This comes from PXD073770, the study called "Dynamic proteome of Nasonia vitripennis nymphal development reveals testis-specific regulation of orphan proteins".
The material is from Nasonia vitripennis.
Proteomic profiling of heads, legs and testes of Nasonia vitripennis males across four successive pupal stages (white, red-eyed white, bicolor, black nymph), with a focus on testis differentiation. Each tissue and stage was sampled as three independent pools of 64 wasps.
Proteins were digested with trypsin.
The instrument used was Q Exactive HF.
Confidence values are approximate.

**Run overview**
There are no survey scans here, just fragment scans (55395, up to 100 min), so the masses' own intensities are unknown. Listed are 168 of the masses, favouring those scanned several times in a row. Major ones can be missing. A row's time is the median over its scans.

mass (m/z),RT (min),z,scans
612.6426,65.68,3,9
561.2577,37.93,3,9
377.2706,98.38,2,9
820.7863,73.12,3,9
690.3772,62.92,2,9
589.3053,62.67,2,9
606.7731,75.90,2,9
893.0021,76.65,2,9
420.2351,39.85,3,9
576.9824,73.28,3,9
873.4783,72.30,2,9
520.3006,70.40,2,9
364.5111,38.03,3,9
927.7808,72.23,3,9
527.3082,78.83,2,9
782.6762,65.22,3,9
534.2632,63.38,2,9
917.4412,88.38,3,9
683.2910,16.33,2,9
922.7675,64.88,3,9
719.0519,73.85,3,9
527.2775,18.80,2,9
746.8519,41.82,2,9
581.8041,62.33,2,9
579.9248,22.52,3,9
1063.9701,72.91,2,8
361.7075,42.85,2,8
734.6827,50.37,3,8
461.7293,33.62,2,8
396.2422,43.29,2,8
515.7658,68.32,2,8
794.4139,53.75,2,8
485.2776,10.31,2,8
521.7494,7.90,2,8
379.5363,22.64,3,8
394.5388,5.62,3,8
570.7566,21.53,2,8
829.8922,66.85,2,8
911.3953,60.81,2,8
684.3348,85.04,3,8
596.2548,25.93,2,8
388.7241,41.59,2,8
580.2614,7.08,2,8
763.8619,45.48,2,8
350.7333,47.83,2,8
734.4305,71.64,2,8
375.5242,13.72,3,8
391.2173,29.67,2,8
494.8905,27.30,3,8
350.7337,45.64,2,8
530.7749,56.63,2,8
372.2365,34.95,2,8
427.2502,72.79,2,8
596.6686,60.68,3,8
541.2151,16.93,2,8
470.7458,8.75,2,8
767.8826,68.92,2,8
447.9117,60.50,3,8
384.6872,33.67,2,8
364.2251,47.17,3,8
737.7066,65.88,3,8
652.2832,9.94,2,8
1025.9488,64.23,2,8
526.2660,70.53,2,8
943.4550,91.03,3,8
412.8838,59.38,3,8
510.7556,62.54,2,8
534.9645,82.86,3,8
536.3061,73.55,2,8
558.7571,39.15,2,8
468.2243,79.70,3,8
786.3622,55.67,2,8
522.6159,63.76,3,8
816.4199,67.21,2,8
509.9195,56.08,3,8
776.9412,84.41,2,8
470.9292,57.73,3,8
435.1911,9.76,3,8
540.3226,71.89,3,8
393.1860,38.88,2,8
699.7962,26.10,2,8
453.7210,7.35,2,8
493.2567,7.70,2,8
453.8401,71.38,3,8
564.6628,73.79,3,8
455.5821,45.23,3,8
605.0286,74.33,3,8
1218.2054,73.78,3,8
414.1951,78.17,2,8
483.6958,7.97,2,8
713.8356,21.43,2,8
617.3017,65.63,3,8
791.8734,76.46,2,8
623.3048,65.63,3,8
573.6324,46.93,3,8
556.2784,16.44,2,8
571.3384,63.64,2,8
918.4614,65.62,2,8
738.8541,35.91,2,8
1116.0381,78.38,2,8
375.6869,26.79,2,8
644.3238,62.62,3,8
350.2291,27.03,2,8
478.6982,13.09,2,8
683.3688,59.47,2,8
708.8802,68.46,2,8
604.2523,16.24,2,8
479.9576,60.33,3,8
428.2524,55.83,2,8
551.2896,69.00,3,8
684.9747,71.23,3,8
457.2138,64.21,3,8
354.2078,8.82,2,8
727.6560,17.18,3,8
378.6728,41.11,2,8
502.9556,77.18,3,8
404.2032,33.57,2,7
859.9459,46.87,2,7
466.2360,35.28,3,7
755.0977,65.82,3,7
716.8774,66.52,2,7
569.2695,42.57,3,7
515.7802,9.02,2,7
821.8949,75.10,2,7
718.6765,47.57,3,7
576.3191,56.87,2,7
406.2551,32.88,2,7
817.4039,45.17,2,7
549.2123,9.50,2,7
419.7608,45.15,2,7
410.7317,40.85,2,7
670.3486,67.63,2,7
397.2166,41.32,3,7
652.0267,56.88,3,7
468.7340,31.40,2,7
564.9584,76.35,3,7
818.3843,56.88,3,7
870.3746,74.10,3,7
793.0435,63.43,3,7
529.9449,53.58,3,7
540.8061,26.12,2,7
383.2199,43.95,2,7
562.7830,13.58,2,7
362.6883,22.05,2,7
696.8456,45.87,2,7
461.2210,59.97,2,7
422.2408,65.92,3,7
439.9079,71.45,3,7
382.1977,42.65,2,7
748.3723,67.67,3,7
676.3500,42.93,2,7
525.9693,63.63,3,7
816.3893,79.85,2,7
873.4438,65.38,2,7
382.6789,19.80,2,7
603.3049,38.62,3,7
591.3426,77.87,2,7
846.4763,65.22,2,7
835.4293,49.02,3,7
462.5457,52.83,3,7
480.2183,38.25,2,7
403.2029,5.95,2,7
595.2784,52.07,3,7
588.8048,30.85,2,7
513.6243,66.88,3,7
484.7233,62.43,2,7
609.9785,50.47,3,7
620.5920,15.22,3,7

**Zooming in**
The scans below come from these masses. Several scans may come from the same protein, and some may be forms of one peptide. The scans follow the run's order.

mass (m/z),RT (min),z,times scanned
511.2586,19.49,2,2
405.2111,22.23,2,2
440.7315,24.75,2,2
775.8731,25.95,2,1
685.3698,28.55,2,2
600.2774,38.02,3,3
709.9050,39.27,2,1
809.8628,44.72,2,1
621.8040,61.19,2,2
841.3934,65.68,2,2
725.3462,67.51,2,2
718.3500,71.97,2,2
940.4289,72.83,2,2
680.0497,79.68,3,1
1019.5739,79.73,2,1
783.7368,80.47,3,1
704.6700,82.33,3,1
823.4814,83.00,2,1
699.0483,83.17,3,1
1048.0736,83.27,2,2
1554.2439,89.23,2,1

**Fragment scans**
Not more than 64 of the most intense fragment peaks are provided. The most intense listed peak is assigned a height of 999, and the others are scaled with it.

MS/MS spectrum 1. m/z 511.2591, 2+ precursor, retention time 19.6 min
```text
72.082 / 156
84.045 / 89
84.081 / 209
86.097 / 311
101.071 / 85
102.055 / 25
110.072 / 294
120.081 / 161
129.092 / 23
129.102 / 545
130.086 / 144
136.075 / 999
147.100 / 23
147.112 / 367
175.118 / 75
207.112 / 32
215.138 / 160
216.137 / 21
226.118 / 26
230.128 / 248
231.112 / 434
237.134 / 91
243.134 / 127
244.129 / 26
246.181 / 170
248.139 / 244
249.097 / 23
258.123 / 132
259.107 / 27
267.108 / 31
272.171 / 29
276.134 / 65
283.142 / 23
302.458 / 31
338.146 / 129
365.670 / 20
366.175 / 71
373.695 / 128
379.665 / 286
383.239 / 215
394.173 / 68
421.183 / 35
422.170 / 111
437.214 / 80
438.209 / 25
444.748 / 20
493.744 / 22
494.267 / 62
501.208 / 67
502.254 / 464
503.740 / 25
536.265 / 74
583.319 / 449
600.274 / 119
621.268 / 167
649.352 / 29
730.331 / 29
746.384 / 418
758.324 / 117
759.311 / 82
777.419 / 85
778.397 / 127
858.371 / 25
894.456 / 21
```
First choice: QFYAEHVK (99%)
Protein: Methanethiol oxidase (A0A7M7TE00)
Annotation: imm. V (72.082), imm. E-18 (84.045), imm. K-17 (84.081), a1 (101.071), imm. E (102.055), imm. H (110.072), imm. F (120.081), y1-18 (129.102), y1-17 (130.086), imm. Y (136.075), y1 (147.112), int(HV) (237.134), y2 (246.181), a2 (248.139), int(EH-18) (249.097), b2-18 (258.123), b2-17 (259.107), int(EH) (267.108), b2 (276.134), int(AEH) (338.146), int(EHV) (366.175), y6^2+ (373.695), b6-18^2+ (379.665), y3 (383.239), b3-18 (421.183), b3-17 (422.170), int(AEHV) (437.214), b7^2+ (438.209), y4-18 (494.267), int(YAEH) (501.208), p-18^2+ (502.254), y5 (583.319), b5-18 (621.268), y6 (746.384), b6-18 (758.324), b6-17 (759.311), b7-17 (858.371)

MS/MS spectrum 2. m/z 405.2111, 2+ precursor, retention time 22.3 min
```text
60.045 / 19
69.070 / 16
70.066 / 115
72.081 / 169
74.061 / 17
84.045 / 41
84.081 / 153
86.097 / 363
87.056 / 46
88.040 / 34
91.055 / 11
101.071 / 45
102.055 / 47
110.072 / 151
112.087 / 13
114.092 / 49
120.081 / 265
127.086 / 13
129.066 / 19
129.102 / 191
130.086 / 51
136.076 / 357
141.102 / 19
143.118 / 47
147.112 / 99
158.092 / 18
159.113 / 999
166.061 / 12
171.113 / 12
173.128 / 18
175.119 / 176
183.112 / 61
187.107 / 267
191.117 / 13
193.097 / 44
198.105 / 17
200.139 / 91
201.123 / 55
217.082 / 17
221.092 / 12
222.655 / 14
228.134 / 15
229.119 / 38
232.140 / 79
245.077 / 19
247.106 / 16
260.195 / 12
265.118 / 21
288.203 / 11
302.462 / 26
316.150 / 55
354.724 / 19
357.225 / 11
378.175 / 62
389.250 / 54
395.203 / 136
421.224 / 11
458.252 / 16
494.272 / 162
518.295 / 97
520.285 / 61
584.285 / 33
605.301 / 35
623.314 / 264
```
First choice: SVEVYGR (99%)
Protein: a variant or close relative of Methanethiol oxidase (A0A7M7TE00)
Annotation: a1 (60.045), imm. V (72.081), imm. E-18 (84.045), imm. E (102.055), imm. R-17 (112.087), imm. Y (136.076), y1-17 (158.092), a2 (159.113), y1 (175.119), b2 (187.107), int(YG-28) (193.097), int(VE-28) (201.123), int(YG) (221.092), int(VE) (229.119), y2 (232.140), b3 (316.150), y3-17 (378.175), y3 (395.203), y4 (494.272), y5-18 (605.301), y5 (623.314)

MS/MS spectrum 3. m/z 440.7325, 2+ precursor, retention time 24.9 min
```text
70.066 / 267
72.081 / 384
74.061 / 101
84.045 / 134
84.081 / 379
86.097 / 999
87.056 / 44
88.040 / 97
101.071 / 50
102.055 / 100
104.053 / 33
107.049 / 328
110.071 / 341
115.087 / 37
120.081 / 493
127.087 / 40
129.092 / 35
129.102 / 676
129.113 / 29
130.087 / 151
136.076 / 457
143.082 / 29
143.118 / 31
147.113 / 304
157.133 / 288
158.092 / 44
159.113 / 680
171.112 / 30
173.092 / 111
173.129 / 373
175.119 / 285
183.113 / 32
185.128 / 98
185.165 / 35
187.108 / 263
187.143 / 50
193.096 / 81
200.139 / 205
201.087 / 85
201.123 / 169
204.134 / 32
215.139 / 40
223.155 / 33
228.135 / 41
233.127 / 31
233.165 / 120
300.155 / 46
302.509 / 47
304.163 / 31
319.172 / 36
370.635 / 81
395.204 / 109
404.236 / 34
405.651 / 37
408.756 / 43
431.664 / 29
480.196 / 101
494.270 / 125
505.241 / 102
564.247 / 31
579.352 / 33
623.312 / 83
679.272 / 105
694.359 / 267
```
First choice: SVAEVYGR (90%)
Protein: Methanethiol oxidase (A0A7M7TE00)
Annotation: imm. V (72.081), imm. E-18 (84.045), imm. E (102.055), imm. R (129.113), imm. Y (136.076), y1-17 (158.092), a2 (159.113), y1 (175.119), b2 (187.108), int(VAE) (300.155), y3 (395.204), y4 (494.270), y5 (623.312), y6 (694.359)

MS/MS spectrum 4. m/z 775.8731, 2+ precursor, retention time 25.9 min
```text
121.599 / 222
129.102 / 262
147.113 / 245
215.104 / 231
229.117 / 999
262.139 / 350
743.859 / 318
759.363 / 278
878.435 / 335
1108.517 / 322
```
First choice: LDVDTENGGM(ox)KLDK (90%)
Protein: Methanethiol oxidase (A0A7M7TE00)
Annotation: y1-18 (129.102), y1 (147.113), b2 (229.117), y2 (262.139), y8 (878.435), y10 (1108.517)

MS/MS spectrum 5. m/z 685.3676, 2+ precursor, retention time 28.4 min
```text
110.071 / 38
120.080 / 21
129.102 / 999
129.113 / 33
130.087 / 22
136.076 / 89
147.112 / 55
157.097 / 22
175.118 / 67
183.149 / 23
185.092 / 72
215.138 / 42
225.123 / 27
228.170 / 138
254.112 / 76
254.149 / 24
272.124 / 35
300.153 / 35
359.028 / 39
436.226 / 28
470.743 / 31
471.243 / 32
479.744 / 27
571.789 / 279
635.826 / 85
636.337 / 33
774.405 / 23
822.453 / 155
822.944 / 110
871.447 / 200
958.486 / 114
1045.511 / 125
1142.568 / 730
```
First choice: VKPSSPEVELER (99%)
Protein: Coatomer subunit epsilon (100113719, A0A7M7LJG4)
Annotation: imm. R (129.113), int(PS-28) (157.097), y1 (175.118), int(PS) (185.092), b2 (228.170), int(PSS-18) (254.112), int(PSS) (272.124), y7^2+ (436.226), y8-18^2+ (470.743), int(EVEL) (471.243), y8^2+ (479.744), y10^2+ (571.789), y11^2+ (635.826), y6 (774.405), y7 (871.447), y8 (958.486), y9 (1045.511), y10 (1142.568)

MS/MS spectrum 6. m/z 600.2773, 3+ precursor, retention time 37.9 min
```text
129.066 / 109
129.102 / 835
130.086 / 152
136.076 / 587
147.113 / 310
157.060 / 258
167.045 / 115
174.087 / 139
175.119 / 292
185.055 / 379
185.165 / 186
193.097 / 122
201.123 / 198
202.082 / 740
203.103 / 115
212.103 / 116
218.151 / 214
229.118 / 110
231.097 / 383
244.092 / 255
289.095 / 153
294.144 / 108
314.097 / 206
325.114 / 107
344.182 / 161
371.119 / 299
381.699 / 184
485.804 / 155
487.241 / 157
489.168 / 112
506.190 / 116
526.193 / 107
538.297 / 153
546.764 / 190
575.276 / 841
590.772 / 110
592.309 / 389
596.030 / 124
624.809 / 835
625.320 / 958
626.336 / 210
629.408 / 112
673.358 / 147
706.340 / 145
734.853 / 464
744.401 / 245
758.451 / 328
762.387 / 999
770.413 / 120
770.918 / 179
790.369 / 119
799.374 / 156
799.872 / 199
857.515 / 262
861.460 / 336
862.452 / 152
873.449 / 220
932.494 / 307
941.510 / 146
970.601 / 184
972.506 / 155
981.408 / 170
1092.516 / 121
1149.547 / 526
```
First choice: SNEGYVGC(cam)AVHSTVYR (99%)
Protein: Methanethiol oxidase (A0A7M7TE00)
Annotation: imm. Y (136.076), a2 (174.087), y1 (175.119), b2-17 (185.055), int(TV) (201.123), b2 (202.082), int(NE) (244.092), int(GC(cam)A) (289.095), b3-17 (314.097), b4-17 (371.119), y6^2+ (381.699), y4 (538.297), y9^2+ (546.764), y10^2+ (575.276), y11^2+ (624.809), y12^2+ (706.340), y13^2+ (734.853), y6 (762.387), y14-18^2+ (790.369), y14^2+ (799.374), y14^2+ isotope (799.872), y7 (861.460), y8 (932.494), y9 (1092.516), y10 (1149.547)
Probably mixed in: TELVEVNLRK (2+), giving y1 (147.113), b2 (231.097), b3 (344.182), y5 (629.408), y6 (758.451), y7 (857.515), y8 (970.601)

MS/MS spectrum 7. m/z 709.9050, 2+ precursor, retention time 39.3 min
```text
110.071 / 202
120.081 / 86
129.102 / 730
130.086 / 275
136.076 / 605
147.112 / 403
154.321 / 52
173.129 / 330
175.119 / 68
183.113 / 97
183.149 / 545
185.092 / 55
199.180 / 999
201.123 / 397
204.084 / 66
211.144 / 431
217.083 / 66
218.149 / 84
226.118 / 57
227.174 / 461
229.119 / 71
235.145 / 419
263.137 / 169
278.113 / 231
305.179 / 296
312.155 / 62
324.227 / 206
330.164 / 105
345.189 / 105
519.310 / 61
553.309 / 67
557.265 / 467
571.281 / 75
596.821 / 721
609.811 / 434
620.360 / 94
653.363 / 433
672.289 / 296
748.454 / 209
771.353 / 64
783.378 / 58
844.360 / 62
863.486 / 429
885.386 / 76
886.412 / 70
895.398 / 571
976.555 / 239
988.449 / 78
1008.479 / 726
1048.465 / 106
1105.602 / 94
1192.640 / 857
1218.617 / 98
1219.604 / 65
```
First choice: ILSEIDKTTISAK (90%)
Protein: Coatomer subunit epsilon (100113719, A0A7M7LJG4)
Annotation: y1-18 (129.102), y1-17 (130.086), y1 (147.112), a2 (199.180), y2-17 (201.123), int(SE) (217.083), y2 (218.149), b2 (227.174), int(ID) (229.119), y3 (305.179), int(LSE-18) (312.155), int(LSE) (330.164), y5 (519.310), y10^2+ (553.309), y11^2+ (596.821), y6 (620.360), y12^2+ (653.363), y7 (748.454), y8 (863.486), y9 (976.555), y10 (1105.602), y11 (1192.640)

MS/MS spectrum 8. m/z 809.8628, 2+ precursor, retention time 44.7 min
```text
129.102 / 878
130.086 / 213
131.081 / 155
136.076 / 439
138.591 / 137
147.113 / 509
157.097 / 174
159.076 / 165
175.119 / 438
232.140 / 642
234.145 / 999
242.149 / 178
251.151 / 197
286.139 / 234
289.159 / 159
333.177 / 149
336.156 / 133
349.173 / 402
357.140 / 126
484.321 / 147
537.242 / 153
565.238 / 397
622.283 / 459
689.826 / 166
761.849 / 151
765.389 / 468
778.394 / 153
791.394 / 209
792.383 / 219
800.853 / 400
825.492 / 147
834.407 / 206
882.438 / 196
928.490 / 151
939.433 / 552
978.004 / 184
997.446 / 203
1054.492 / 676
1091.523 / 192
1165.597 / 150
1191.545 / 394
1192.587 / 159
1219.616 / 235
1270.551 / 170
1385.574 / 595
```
First choice: PSGDAHGDFLC(cam)IDSK (99%)
Protein: Methanethiol oxidase (A0A7M7TE00)
Annotation: y1-18 (129.102), y1-17 (130.086), y1 (147.113), a2 (157.097), y2 (234.145), y3 (349.173), b4 (357.140), a6 (537.242), b6 (565.238), y5 (622.283), p-18^2+ (800.853), y7 (882.438), b10 (997.446), y9 (1054.492), y10 (1191.545), b12 (1270.551), b13 (1385.574)

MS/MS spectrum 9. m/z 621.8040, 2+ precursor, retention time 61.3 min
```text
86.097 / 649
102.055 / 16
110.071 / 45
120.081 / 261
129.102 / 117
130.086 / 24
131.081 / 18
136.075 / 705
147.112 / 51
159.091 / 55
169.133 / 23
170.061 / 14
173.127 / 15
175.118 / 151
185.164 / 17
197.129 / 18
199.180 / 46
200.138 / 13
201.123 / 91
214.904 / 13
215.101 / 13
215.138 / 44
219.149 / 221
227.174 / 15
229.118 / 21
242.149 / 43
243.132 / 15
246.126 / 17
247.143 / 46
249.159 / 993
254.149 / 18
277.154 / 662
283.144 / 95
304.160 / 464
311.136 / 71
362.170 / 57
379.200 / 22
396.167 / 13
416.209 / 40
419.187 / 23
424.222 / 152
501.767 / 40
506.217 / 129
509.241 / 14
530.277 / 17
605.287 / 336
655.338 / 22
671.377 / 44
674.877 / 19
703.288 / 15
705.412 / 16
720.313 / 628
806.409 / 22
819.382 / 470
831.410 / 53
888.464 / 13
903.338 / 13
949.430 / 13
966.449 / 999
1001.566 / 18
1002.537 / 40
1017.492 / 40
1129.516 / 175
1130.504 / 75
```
First choice: IYFVDVSDER (99%)
Protein: Methanethiol oxidase (A0A7M7TE00)
Annotation: imm. L/I (86.097), imm. E (102.055), imm. F (120.081), imm. Y (136.075), y1 (175.118), int(VD) (215.101), int(FV-28) (219.149), int(FV) (247.143), a2 (249.159), b2 (277.154), int(YF-28) (283.144), y2 (304.160), int(YF) (311.136), int(FVD) (362.170), y3 (419.187), b3 (424.222), y4 (506.217), y5 (605.287), y6-17 (703.288), y6 (720.313), b7-18 (806.409), y7 (819.382), y8-17 (949.430), y8 (966.449), y9 (1129.516)

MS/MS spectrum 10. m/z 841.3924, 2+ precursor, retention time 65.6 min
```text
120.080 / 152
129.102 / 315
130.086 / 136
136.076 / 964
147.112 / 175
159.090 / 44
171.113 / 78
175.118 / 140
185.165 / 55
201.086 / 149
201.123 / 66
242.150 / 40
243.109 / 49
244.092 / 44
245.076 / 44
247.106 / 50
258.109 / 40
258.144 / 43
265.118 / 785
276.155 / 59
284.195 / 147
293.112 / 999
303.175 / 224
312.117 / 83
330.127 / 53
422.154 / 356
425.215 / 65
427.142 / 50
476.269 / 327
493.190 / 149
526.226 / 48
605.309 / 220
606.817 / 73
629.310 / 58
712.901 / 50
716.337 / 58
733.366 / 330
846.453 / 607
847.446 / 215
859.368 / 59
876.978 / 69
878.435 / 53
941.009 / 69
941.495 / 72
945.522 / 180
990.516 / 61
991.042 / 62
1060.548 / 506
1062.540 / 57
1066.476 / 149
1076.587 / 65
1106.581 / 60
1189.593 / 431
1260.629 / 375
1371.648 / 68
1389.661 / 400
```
First choice: YEEAEDVLQESLEK (99%)
Protein: Coatomer subunit epsilon (100113719, A0A7M7LJG4)
Annotation: y1-18 (129.102), y1-17 (130.086), imm. Y (136.076), y1 (147.112), int(EA) (201.086), int(SL) (201.123), int(LQ) (242.150), int(ED) (245.076), int(QE) (258.109), y2-18 (258.144), a2 (265.118), y2 (276.155), b2 (293.112), int(EEA-18) (312.117), int(EEA) (330.127), b3 (422.154), y4 (476.269), b4 (493.190), y5 (605.309), y6-17 (716.337), y6 (733.366), y7 (846.453), y8 (945.522), y9 (1060.548), y10 (1189.593), y11 (1260.629), y12-18 (1371.648), y12 (1389.661)

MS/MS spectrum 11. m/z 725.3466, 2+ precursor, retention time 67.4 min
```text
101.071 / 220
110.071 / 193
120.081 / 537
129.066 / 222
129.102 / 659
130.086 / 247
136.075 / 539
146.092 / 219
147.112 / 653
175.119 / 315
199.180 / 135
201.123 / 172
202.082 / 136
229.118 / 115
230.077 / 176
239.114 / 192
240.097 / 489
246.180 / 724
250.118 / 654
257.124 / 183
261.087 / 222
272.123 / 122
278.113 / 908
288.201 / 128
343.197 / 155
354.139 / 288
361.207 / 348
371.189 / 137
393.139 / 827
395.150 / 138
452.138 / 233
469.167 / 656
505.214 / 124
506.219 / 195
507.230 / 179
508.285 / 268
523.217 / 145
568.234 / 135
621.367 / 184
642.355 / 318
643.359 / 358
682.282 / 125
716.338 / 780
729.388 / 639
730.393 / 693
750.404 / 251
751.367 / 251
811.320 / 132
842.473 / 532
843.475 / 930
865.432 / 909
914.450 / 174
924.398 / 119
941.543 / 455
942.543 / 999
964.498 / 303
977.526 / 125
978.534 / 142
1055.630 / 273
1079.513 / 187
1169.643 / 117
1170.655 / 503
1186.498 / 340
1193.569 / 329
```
First choice: QQNDVDELFDVK (99%)
Protein: Coatomer subunit epsilon (100113719, A0A7M7LJG4)
Annotation: a1 (101.071), imm. F (120.081), y1-18 (129.102), y1-17 (130.086), y1 (147.112), b2-18 (239.114), b2-17 (240.097), y2 (246.180), b2 (257.124), y3-18 (343.197), b3-17 (354.139), y3 (361.207), b4-17 (469.167), y4 (508.285), b5-17 (568.234), y5 (621.367), b6-18 (682.282), p-18^2+ (716.338), y6 (750.404), b7-18 (811.320), y7 (865.432), b8-18 (924.398), y8 (964.498), y9 (1079.513), b10-18 (1186.498), y10 (1193.569)
Probably mixed in: NYDIVLSPQEIR (2+), giving y1 (175.119), b2 (278.113), y2 (288.201), b3 (393.139), y5 (642.355), y6 (729.388), y7 (842.473), y8 (941.543)

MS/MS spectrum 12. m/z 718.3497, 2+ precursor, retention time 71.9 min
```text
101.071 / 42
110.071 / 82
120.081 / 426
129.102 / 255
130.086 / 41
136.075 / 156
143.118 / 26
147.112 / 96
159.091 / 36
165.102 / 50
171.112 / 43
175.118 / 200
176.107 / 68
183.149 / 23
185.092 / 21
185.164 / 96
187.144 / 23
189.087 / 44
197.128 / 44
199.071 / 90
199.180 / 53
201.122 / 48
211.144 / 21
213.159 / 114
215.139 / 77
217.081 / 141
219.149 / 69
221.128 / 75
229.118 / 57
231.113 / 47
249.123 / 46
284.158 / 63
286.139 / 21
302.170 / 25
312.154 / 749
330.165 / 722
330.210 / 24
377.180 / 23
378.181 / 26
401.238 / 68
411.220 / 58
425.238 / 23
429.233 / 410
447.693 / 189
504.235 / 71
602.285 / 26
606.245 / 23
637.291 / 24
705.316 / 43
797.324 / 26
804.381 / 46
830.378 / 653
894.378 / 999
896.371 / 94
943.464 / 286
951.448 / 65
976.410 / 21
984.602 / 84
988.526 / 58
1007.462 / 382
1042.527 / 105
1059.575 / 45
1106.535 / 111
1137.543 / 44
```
First choice: DTLVLPC(cam)LM(ox)SDR (99%)
Protein: Methanethiol oxidase (A0A7M7TE00)
Annotation: y1 (175.118), int(LP-28) (183.149), int(LV-28) (185.164), int(TL-28) (187.144), a2 (189.087), int(TL-18) (197.128), b2-18 (199.071), int(LP) (211.144), int(LV) (213.159), int(TL) (215.139), b2 (217.081), a3 (302.170), b3-18 (312.154), b3 (330.165), y3 (377.180), a4 (401.238), b4-18 (411.220), b4 (429.233), y7^2+ (447.693), y8^2+ (504.235), y5 (637.291), y6 (797.324), y7-64 (830.378), y7 (894.378), y8-64 (943.464), y8 (1007.462), y9-64 (1042.527), y9 (1106.535)

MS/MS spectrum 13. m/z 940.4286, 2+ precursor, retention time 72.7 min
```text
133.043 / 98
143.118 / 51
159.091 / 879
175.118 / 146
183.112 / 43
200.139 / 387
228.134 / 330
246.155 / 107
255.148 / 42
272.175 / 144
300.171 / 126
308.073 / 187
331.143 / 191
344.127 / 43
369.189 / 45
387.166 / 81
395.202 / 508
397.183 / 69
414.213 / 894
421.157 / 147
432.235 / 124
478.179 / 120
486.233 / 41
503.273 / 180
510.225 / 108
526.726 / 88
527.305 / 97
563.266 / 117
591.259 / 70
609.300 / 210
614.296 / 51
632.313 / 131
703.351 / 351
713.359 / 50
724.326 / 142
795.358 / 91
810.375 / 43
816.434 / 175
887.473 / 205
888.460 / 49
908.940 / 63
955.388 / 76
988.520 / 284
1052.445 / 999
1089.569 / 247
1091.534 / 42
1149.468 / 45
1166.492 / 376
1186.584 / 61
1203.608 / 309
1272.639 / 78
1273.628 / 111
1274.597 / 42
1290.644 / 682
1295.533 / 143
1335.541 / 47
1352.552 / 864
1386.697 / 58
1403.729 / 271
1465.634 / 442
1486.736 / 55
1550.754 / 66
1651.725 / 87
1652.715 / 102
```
First choice: no peptide assigned
Some peaks fit a peptide that may have been co-isolated: AVC(cam)M(ox)LSNTTAIAEAWAR (2+), giving y1 (175.118), y2 (246.155), b3 (331.143), y3 (432.235), b4 (478.179), y4 (503.273), b5 (591.259), y5 (632.313), y6 (703.351), y7 (816.434), y8 (887.473), y9 (988.520), y10 (1089.569), y11 (1203.608), y12 (1290.644), y13 (1403.729), y14 (1550.754)

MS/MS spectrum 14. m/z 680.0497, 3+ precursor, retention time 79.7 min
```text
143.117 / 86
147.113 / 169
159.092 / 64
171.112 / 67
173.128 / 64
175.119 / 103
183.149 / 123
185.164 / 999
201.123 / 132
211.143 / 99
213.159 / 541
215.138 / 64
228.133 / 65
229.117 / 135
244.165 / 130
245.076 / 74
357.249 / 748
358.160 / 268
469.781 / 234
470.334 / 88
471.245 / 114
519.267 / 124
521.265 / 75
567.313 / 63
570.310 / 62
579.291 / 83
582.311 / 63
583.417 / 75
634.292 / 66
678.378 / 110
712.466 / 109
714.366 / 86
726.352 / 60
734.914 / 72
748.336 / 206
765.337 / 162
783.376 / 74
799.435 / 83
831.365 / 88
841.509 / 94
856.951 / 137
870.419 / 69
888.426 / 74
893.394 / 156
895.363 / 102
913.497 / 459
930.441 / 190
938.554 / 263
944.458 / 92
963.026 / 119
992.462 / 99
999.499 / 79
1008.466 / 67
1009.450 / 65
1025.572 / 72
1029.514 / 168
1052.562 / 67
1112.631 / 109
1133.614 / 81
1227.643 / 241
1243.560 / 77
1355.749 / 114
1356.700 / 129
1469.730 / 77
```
First choice: IVLDEIKDSSPEELLPLK (99%)
Protein: Coatomer subunit epsilon (100113719, A0A7M7LJG4)
Annotation: y1 (147.113), int(LP-28) (183.149), a2 (185.164), int(LD-28) (201.123), int(LP) (211.143), b2 (213.159), int(LD) (229.117), int(DE) (245.076), y3 (357.249), int(LDE) (358.160), y8^2+ (469.781), y4 (470.334), int(LDEI) (471.245), b5 (570.310), int(PEELL) (582.311), y5 (583.417), y12^2+ (678.378), y6 (712.466), y13^2+ (734.914), y14^2+ (799.435), y7 (841.509), y15^2+ (856.951), y16^2+ (913.497), y8 (938.554), y17^2+ (963.026), y9 (1025.572), y10 (1112.631), y11 (1227.643), y12 (1355.749)

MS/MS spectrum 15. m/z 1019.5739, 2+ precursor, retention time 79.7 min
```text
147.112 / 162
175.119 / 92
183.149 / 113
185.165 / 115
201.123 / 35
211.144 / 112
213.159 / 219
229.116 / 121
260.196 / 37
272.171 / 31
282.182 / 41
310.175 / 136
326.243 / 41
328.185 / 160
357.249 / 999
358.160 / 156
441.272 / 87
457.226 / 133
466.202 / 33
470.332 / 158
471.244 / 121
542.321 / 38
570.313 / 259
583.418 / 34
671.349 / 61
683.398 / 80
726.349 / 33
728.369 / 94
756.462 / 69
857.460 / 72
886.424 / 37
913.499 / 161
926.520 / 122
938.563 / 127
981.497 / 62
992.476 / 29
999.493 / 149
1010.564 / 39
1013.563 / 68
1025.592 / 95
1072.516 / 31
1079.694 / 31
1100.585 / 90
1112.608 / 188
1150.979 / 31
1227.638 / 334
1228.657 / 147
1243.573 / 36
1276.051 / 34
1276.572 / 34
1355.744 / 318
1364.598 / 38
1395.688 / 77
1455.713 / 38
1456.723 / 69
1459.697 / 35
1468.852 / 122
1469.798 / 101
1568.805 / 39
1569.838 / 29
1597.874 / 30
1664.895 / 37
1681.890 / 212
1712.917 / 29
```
Same neutral mass as scan 14, at another charge and at about the same time. Recurring here: that scan's y4, y5, y8, y9, y10, y11, y12 and y16^2+.
First choice: IVLDEIKDSSPEELLPLK (99%)
Protein: Coatomer subunit epsilon (100113719, A0A7M7LJG4)
Annotation: y1 (147.112), int(LP-28) (183.149), a2 (185.165), int(LP) (211.144), b2 (213.159), y2 (260.196), b3 (326.243), int(VLD) (328.185), y3 (357.249), int(LDE) (358.160), b4 (441.272), int(VLDE) (457.226), y4 (470.332), int(LDEI) (471.244), a5 (542.321), b5 (570.313), y5 (583.418), b6 (683.398), b13^2+ (728.369), y16^2+ (913.499), b8 (926.520), y8 (938.563), p-18^2+ (1010.564), b9 (1013.563), y9 (1025.592), b10 (1100.585), y10 (1112.608), y11 (1227.638), y12 (1355.744), b13 (1455.713), y13 (1468.852), b14 (1568.805), y14 (1597.874), b15-17 (1664.895), b15 (1681.890), y15 (1712.917)

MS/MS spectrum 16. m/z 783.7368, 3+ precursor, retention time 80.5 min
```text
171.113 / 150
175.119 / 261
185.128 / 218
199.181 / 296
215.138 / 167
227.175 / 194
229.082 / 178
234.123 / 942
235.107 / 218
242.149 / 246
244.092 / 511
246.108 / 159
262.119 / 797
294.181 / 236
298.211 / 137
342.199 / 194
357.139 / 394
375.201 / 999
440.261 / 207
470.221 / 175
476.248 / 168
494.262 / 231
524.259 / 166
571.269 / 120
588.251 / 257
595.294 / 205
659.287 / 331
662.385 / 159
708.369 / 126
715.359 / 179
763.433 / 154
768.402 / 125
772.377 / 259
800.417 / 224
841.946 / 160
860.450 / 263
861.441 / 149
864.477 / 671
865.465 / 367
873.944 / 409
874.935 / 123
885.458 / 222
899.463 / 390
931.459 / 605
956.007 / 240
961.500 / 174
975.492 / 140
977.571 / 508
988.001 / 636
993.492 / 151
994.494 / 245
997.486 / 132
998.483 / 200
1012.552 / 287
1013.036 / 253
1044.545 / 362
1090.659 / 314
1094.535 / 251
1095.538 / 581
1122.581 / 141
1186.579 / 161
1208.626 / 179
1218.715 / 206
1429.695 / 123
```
First choice: NFLIDFGIDKSDVLLAHEM(ox)R (99%)
Protein: Methanethiol oxidase (A0A7M7TE00)
Annotation: y1 (175.119), a2 (234.123), b2 (262.119), int(LLA) (298.211), int(LID) (342.199), b3 (375.201), y4-64 (524.259), y4 (588.251), y5-64 (595.294), y5 (659.287), y12^2+ (715.359), y6 (772.377), y14^2+ (800.417), y15-64^2+ (841.946), y15^2+ (873.944), y7 (885.458), y16-64^2+ (899.463), y16^2+ (931.459), y17-64^2+ (956.007), y17^2+ (988.001), y18^2+ (1044.545), y10 (1186.579), y12 (1429.695)
Probably mixed in: YAIQLITTSSLISR (2+), giving b2 (235.107), b4 (476.248), y6 (662.385), y7 (763.433), y8 (864.477)

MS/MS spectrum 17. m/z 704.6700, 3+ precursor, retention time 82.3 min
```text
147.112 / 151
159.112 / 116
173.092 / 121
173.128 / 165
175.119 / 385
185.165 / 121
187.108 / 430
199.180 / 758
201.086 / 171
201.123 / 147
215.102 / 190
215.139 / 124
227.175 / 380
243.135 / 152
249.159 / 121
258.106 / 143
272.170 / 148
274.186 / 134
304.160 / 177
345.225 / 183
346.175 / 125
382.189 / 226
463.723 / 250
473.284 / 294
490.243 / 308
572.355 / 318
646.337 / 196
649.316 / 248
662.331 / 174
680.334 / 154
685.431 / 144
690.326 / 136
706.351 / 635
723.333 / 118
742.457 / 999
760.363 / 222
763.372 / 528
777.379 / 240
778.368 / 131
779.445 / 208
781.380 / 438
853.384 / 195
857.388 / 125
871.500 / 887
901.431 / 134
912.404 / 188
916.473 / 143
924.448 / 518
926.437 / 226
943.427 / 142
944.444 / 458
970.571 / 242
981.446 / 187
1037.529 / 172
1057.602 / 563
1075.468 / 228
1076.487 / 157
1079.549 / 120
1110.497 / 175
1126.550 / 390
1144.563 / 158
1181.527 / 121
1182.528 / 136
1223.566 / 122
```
First choice: EKYQEAYYIFQEMIEK (90%)
Protein: Coatomer subunit epsilon (100113719, A0A7M7LJG4)
Annotation: y1 (147.112), y5 (649.316), b11-18^2+ (723.333), y6 (777.379), b13-18^2+ (853.384), b7 (912.404), y7 (924.448), y8 (1037.529), b8 (1075.468)
Probably mixed in: HVGADSLTYLSVEGLVQAVR (3+), giving y1 (175.119), y2 (274.186), y3 (345.225), y4 (473.284), b7 (680.334), y6 (685.431), y7 (742.457), b8 (781.380), y8 (871.500), b9 (944.444), y10 (1057.602), b11 (1144.563)

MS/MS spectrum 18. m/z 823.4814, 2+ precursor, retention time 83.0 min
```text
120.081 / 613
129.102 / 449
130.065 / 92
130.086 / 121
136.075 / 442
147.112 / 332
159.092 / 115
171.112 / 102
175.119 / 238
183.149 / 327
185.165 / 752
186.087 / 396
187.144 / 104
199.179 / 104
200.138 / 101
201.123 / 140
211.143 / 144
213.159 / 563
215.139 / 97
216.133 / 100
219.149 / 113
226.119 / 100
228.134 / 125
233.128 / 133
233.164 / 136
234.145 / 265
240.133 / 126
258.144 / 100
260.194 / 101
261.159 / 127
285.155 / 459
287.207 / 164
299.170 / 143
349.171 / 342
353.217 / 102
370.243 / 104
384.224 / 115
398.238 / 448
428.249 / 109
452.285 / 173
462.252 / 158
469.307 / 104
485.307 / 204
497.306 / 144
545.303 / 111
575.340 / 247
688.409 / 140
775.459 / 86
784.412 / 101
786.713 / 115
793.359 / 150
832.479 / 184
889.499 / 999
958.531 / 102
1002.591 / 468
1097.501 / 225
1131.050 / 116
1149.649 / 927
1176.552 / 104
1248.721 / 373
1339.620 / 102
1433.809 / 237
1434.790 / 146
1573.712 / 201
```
First choice: LVGQVFLGGSILIDSK (99%)
Protein: Methanethiol oxidase (A0A7M7TE00)
Annotation: imm. F (120.081), y1-18 (129.102), y1-17 (130.086), y1 (147.112), int(LG) (171.112), a2 (185.165), int(GQ) (186.087), int(QV-28) (200.138), int(SI) (201.123), b2 (213.159), y2-18 (216.133), int(QV) (228.134), int(FL-28) (233.164), y2 (234.145), int(GSI-18) (240.133), int(GSI) (258.144), int(FL) (261.159), int(VGQ) (285.155), y3 (349.171), a4 (370.243), int(VGQV) (384.224), b4 (398.238), y4 (462.252), b5 (497.306), y5 (575.340), y7 (775.459), y8 (832.479), y9 (889.499), b10 (958.531), y10 (1002.591), y11 (1149.649), y12 (1248.721), y14 (1433.809)

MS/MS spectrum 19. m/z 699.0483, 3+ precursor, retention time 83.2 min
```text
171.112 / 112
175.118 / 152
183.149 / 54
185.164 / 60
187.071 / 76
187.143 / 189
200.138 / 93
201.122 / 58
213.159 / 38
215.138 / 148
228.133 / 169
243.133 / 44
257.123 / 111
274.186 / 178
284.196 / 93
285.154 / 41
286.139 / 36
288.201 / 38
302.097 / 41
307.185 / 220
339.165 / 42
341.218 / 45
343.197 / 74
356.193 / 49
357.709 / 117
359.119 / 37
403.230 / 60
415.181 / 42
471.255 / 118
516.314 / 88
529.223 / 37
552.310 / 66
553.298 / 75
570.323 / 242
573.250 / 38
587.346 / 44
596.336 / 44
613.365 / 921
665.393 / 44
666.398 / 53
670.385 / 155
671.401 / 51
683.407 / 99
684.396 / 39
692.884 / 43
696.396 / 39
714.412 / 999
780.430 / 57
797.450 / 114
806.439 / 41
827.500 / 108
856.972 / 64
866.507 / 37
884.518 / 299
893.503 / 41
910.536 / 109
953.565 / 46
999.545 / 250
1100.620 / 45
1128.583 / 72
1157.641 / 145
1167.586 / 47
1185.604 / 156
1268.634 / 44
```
First choice: TLQQVINLGEDGITPLEVR (99%)
Protein: Methanethiol oxidase (A0A7M7TE00)
Annotation: y1 (175.118), int(VI-28) (185.164), int(GE) (187.071), a2 (187.143), int(QV-28) (200.138), int(VI) (213.159), b2 (215.138), int(QV) (228.133), int(LE) (243.133), int(QQ) (257.123), y2 (274.186), int(NLG) (285.154), int(DGI) (286.139), int(GED) (302.097), y5^2+ (307.185), int(QVI) (341.218), b3 (343.197), int(QQV) (356.193), y6^2+ (357.709), int(GEDG) (359.119), y3 (403.230), int(LGED) (415.181), b4 (471.255), y4 (516.314), b5-18 (552.310), b5-17 (553.298), b5 (570.323), y5-17 (596.336), y5 (613.365), b6-18 (665.393), b6 (683.407), y6-18 (696.396), y6 (714.412), b7-17 (780.430), b7 (797.450), y7 (827.500), y8-18 (866.507), y8 (884.518), b8-17 (893.503), b8 (910.536), y9 (999.545), y10 (1128.583), y11 (1185.604), b12 (1268.634)
Probably mixed in: VAIVTGGLGGIGFSTVQHLLR (3+), giving b2 (171.112), b3 (284.196), y2 (288.201), y5 (666.398), y9 (1100.620), y10 (1157.641)

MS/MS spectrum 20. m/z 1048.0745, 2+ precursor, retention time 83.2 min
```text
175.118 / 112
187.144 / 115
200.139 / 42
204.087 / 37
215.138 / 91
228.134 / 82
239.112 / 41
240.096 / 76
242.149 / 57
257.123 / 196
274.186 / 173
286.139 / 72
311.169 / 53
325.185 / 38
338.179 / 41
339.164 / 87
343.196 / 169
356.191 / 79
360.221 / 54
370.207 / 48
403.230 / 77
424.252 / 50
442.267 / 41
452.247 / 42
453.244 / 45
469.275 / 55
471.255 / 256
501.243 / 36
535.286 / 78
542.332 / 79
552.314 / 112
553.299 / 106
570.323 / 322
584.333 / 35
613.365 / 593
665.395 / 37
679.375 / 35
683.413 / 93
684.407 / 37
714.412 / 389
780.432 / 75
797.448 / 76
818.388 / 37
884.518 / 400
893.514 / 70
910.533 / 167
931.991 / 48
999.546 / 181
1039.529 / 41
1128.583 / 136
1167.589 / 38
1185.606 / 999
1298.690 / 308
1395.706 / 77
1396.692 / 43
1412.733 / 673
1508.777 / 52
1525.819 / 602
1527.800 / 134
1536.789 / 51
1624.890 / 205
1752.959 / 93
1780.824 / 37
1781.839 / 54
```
Same neutral mass as scan 19, in a different charge state and at about the same time. Shared peaks include that scan's y2, y3, y5, y6, y8, y9, y10 and y11.
First choice: TLQQVINLGEDGITPLEVR (99%)
Protein: Methanethiol oxidase (A0A7M7TE00)
Annotation: y1 (175.118), a2 (187.144), int(QV-28) (200.139), b2 (215.138), int(QV) (228.134), int(LQ) (242.149), int(QQ) (257.123), y2 (274.186), int(DGI) (286.139), b3-18 (325.185), b3 (343.196), int(QQV) (356.191), int(LQQ) (370.207), y3 (403.230), b4-18 (453.244), int(LQQV) (469.275), b4 (471.255), a5 (542.332), b5-18 (552.314), b5-17 (553.299), b5 (570.323), y5 (613.365), b6-18 (665.395), b6 (683.413), y6 (714.412), b7 (797.448), y8 (884.518), b8-17 (893.514), b8 (910.533), y17-18^2+ (931.991), y9 (999.546), y10 (1128.583), y11-18 (1167.589), y11 (1185.606), y12 (1298.690), y13-17 (1395.706), y13 (1412.733), y14-17 (1508.777), y14 (1525.819), y15 (1624.890), y16 (1752.959)

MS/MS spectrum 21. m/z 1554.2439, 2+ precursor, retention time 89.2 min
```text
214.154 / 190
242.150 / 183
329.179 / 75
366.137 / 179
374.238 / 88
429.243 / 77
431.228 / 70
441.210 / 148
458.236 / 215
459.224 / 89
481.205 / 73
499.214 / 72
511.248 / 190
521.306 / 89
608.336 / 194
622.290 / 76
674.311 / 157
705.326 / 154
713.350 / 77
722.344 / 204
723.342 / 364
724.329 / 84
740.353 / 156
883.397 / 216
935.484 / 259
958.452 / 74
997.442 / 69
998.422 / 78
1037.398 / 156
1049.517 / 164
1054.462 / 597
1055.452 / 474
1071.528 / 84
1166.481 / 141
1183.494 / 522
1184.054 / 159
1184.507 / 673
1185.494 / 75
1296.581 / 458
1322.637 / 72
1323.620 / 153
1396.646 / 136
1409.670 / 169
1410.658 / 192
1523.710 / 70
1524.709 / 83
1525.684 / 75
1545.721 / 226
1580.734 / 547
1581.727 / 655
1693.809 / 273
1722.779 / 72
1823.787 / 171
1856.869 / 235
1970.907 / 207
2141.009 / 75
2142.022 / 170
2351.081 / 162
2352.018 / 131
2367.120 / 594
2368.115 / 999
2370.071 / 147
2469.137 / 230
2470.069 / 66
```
First choice: unidentified
Some peaks fit a peptide that may have been co-isolated: QISFYTPEGLNYLGNIIEGNC(cam)DSFNIK (2+), giving b2 (242.150), b3 (329.179), y3 (374.238), y4 (521.306), y5 (608.336), y7 (883.397), y8 (997.442), y9 (1054.462), y11 (1296.581), y12 (1409.670), y13 (1523.710), y14 (1580.734), y21 (2367.120)

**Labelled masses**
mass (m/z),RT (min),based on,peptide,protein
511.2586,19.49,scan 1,QFYAEHVK,Methanethiol oxidase (A0A7M7TE00)
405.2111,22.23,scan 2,SVEVYGR,a variant or close relative of Methanethiol oxidase (A0A7M7TE00)
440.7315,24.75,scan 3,SVAEVYGR,Methanethiol oxidase (A0A7M7TE00)
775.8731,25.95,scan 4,LDVDTENGGM(ox)KLDK,Methanethiol oxidase (A0A7M7TE00)
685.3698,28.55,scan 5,VKPSSPEVELER,Coatomer subunit epsilon (A0A7M7LJG4)
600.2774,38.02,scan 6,SNEGYVGC(cam)AVHSTVYR,Methanethiol oxidase (A0A7M7TE00)
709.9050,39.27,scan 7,ILSEIDKTTISAK,Coatomer subunit epsilon (A0A7M7LJG4)
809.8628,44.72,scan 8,PSGDAHGDFLC(cam)IDSK,Methanethiol oxidase (A0A7M7TE00)
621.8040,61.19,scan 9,IYFVDVSDER,Methanethiol oxidase (A0A7M7TE00)
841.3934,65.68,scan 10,YEEAEDVLQESLEK,Coatomer subunit epsilon (A0A7M7LJG4)
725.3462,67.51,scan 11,QQNDVDELFDVK,Coatomer subunit epsilon (A0A7M7LJG4)
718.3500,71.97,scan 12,DTLVLPC(cam)LM(ox)SDR,Methanethiol oxidase (A0A7M7TE00)
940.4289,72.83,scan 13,unassigned,-
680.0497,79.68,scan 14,IVLDEIKDSSPEELLPLK,Coatomer subunit epsilon (A0A7M7LJG4)
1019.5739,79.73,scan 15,IVLDEIKDSSPEELLPLK,Coatomer subunit epsilon (A0A7M7LJG4)
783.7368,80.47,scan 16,NFLIDFGIDKSDVLLAHEM(ox)R,Methanethiol oxidase (A0A7M7TE00)
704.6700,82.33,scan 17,EKYQEAYYIFQEMIEK,Coatomer subunit epsilon (A0A7M7LJG4)
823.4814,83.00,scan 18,LVGQVFLGGSILIDSK,Methanethiol oxidase (A0A7M7TE00)
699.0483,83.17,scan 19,TLQQVINLGEDGITPLEVR,Methanethiol oxidase (A0A7M7TE00)
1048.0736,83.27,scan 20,TLQQVINLGEDGITPLEVR,Methanethiol oxidase (A0A7M7TE00)
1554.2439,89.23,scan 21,unassigned,-

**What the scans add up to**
- Scans 1, 2, 3, 4, 6, 8, 9, 12, 16, 18, 19 and 20: 11 peptides of Methanethiol oxidase (A0A7M7TE00) or of its close relatives.
- Scans 5, 7, 10, 11, 14, 15 and 17: 6 peptides of Coatomer subunit epsilon (100113719, A0A7M7LJG4). These scans cover residues 4-15, 33-44, 60-77, 92-104, 187-202 and 223-236 of its 301 residues.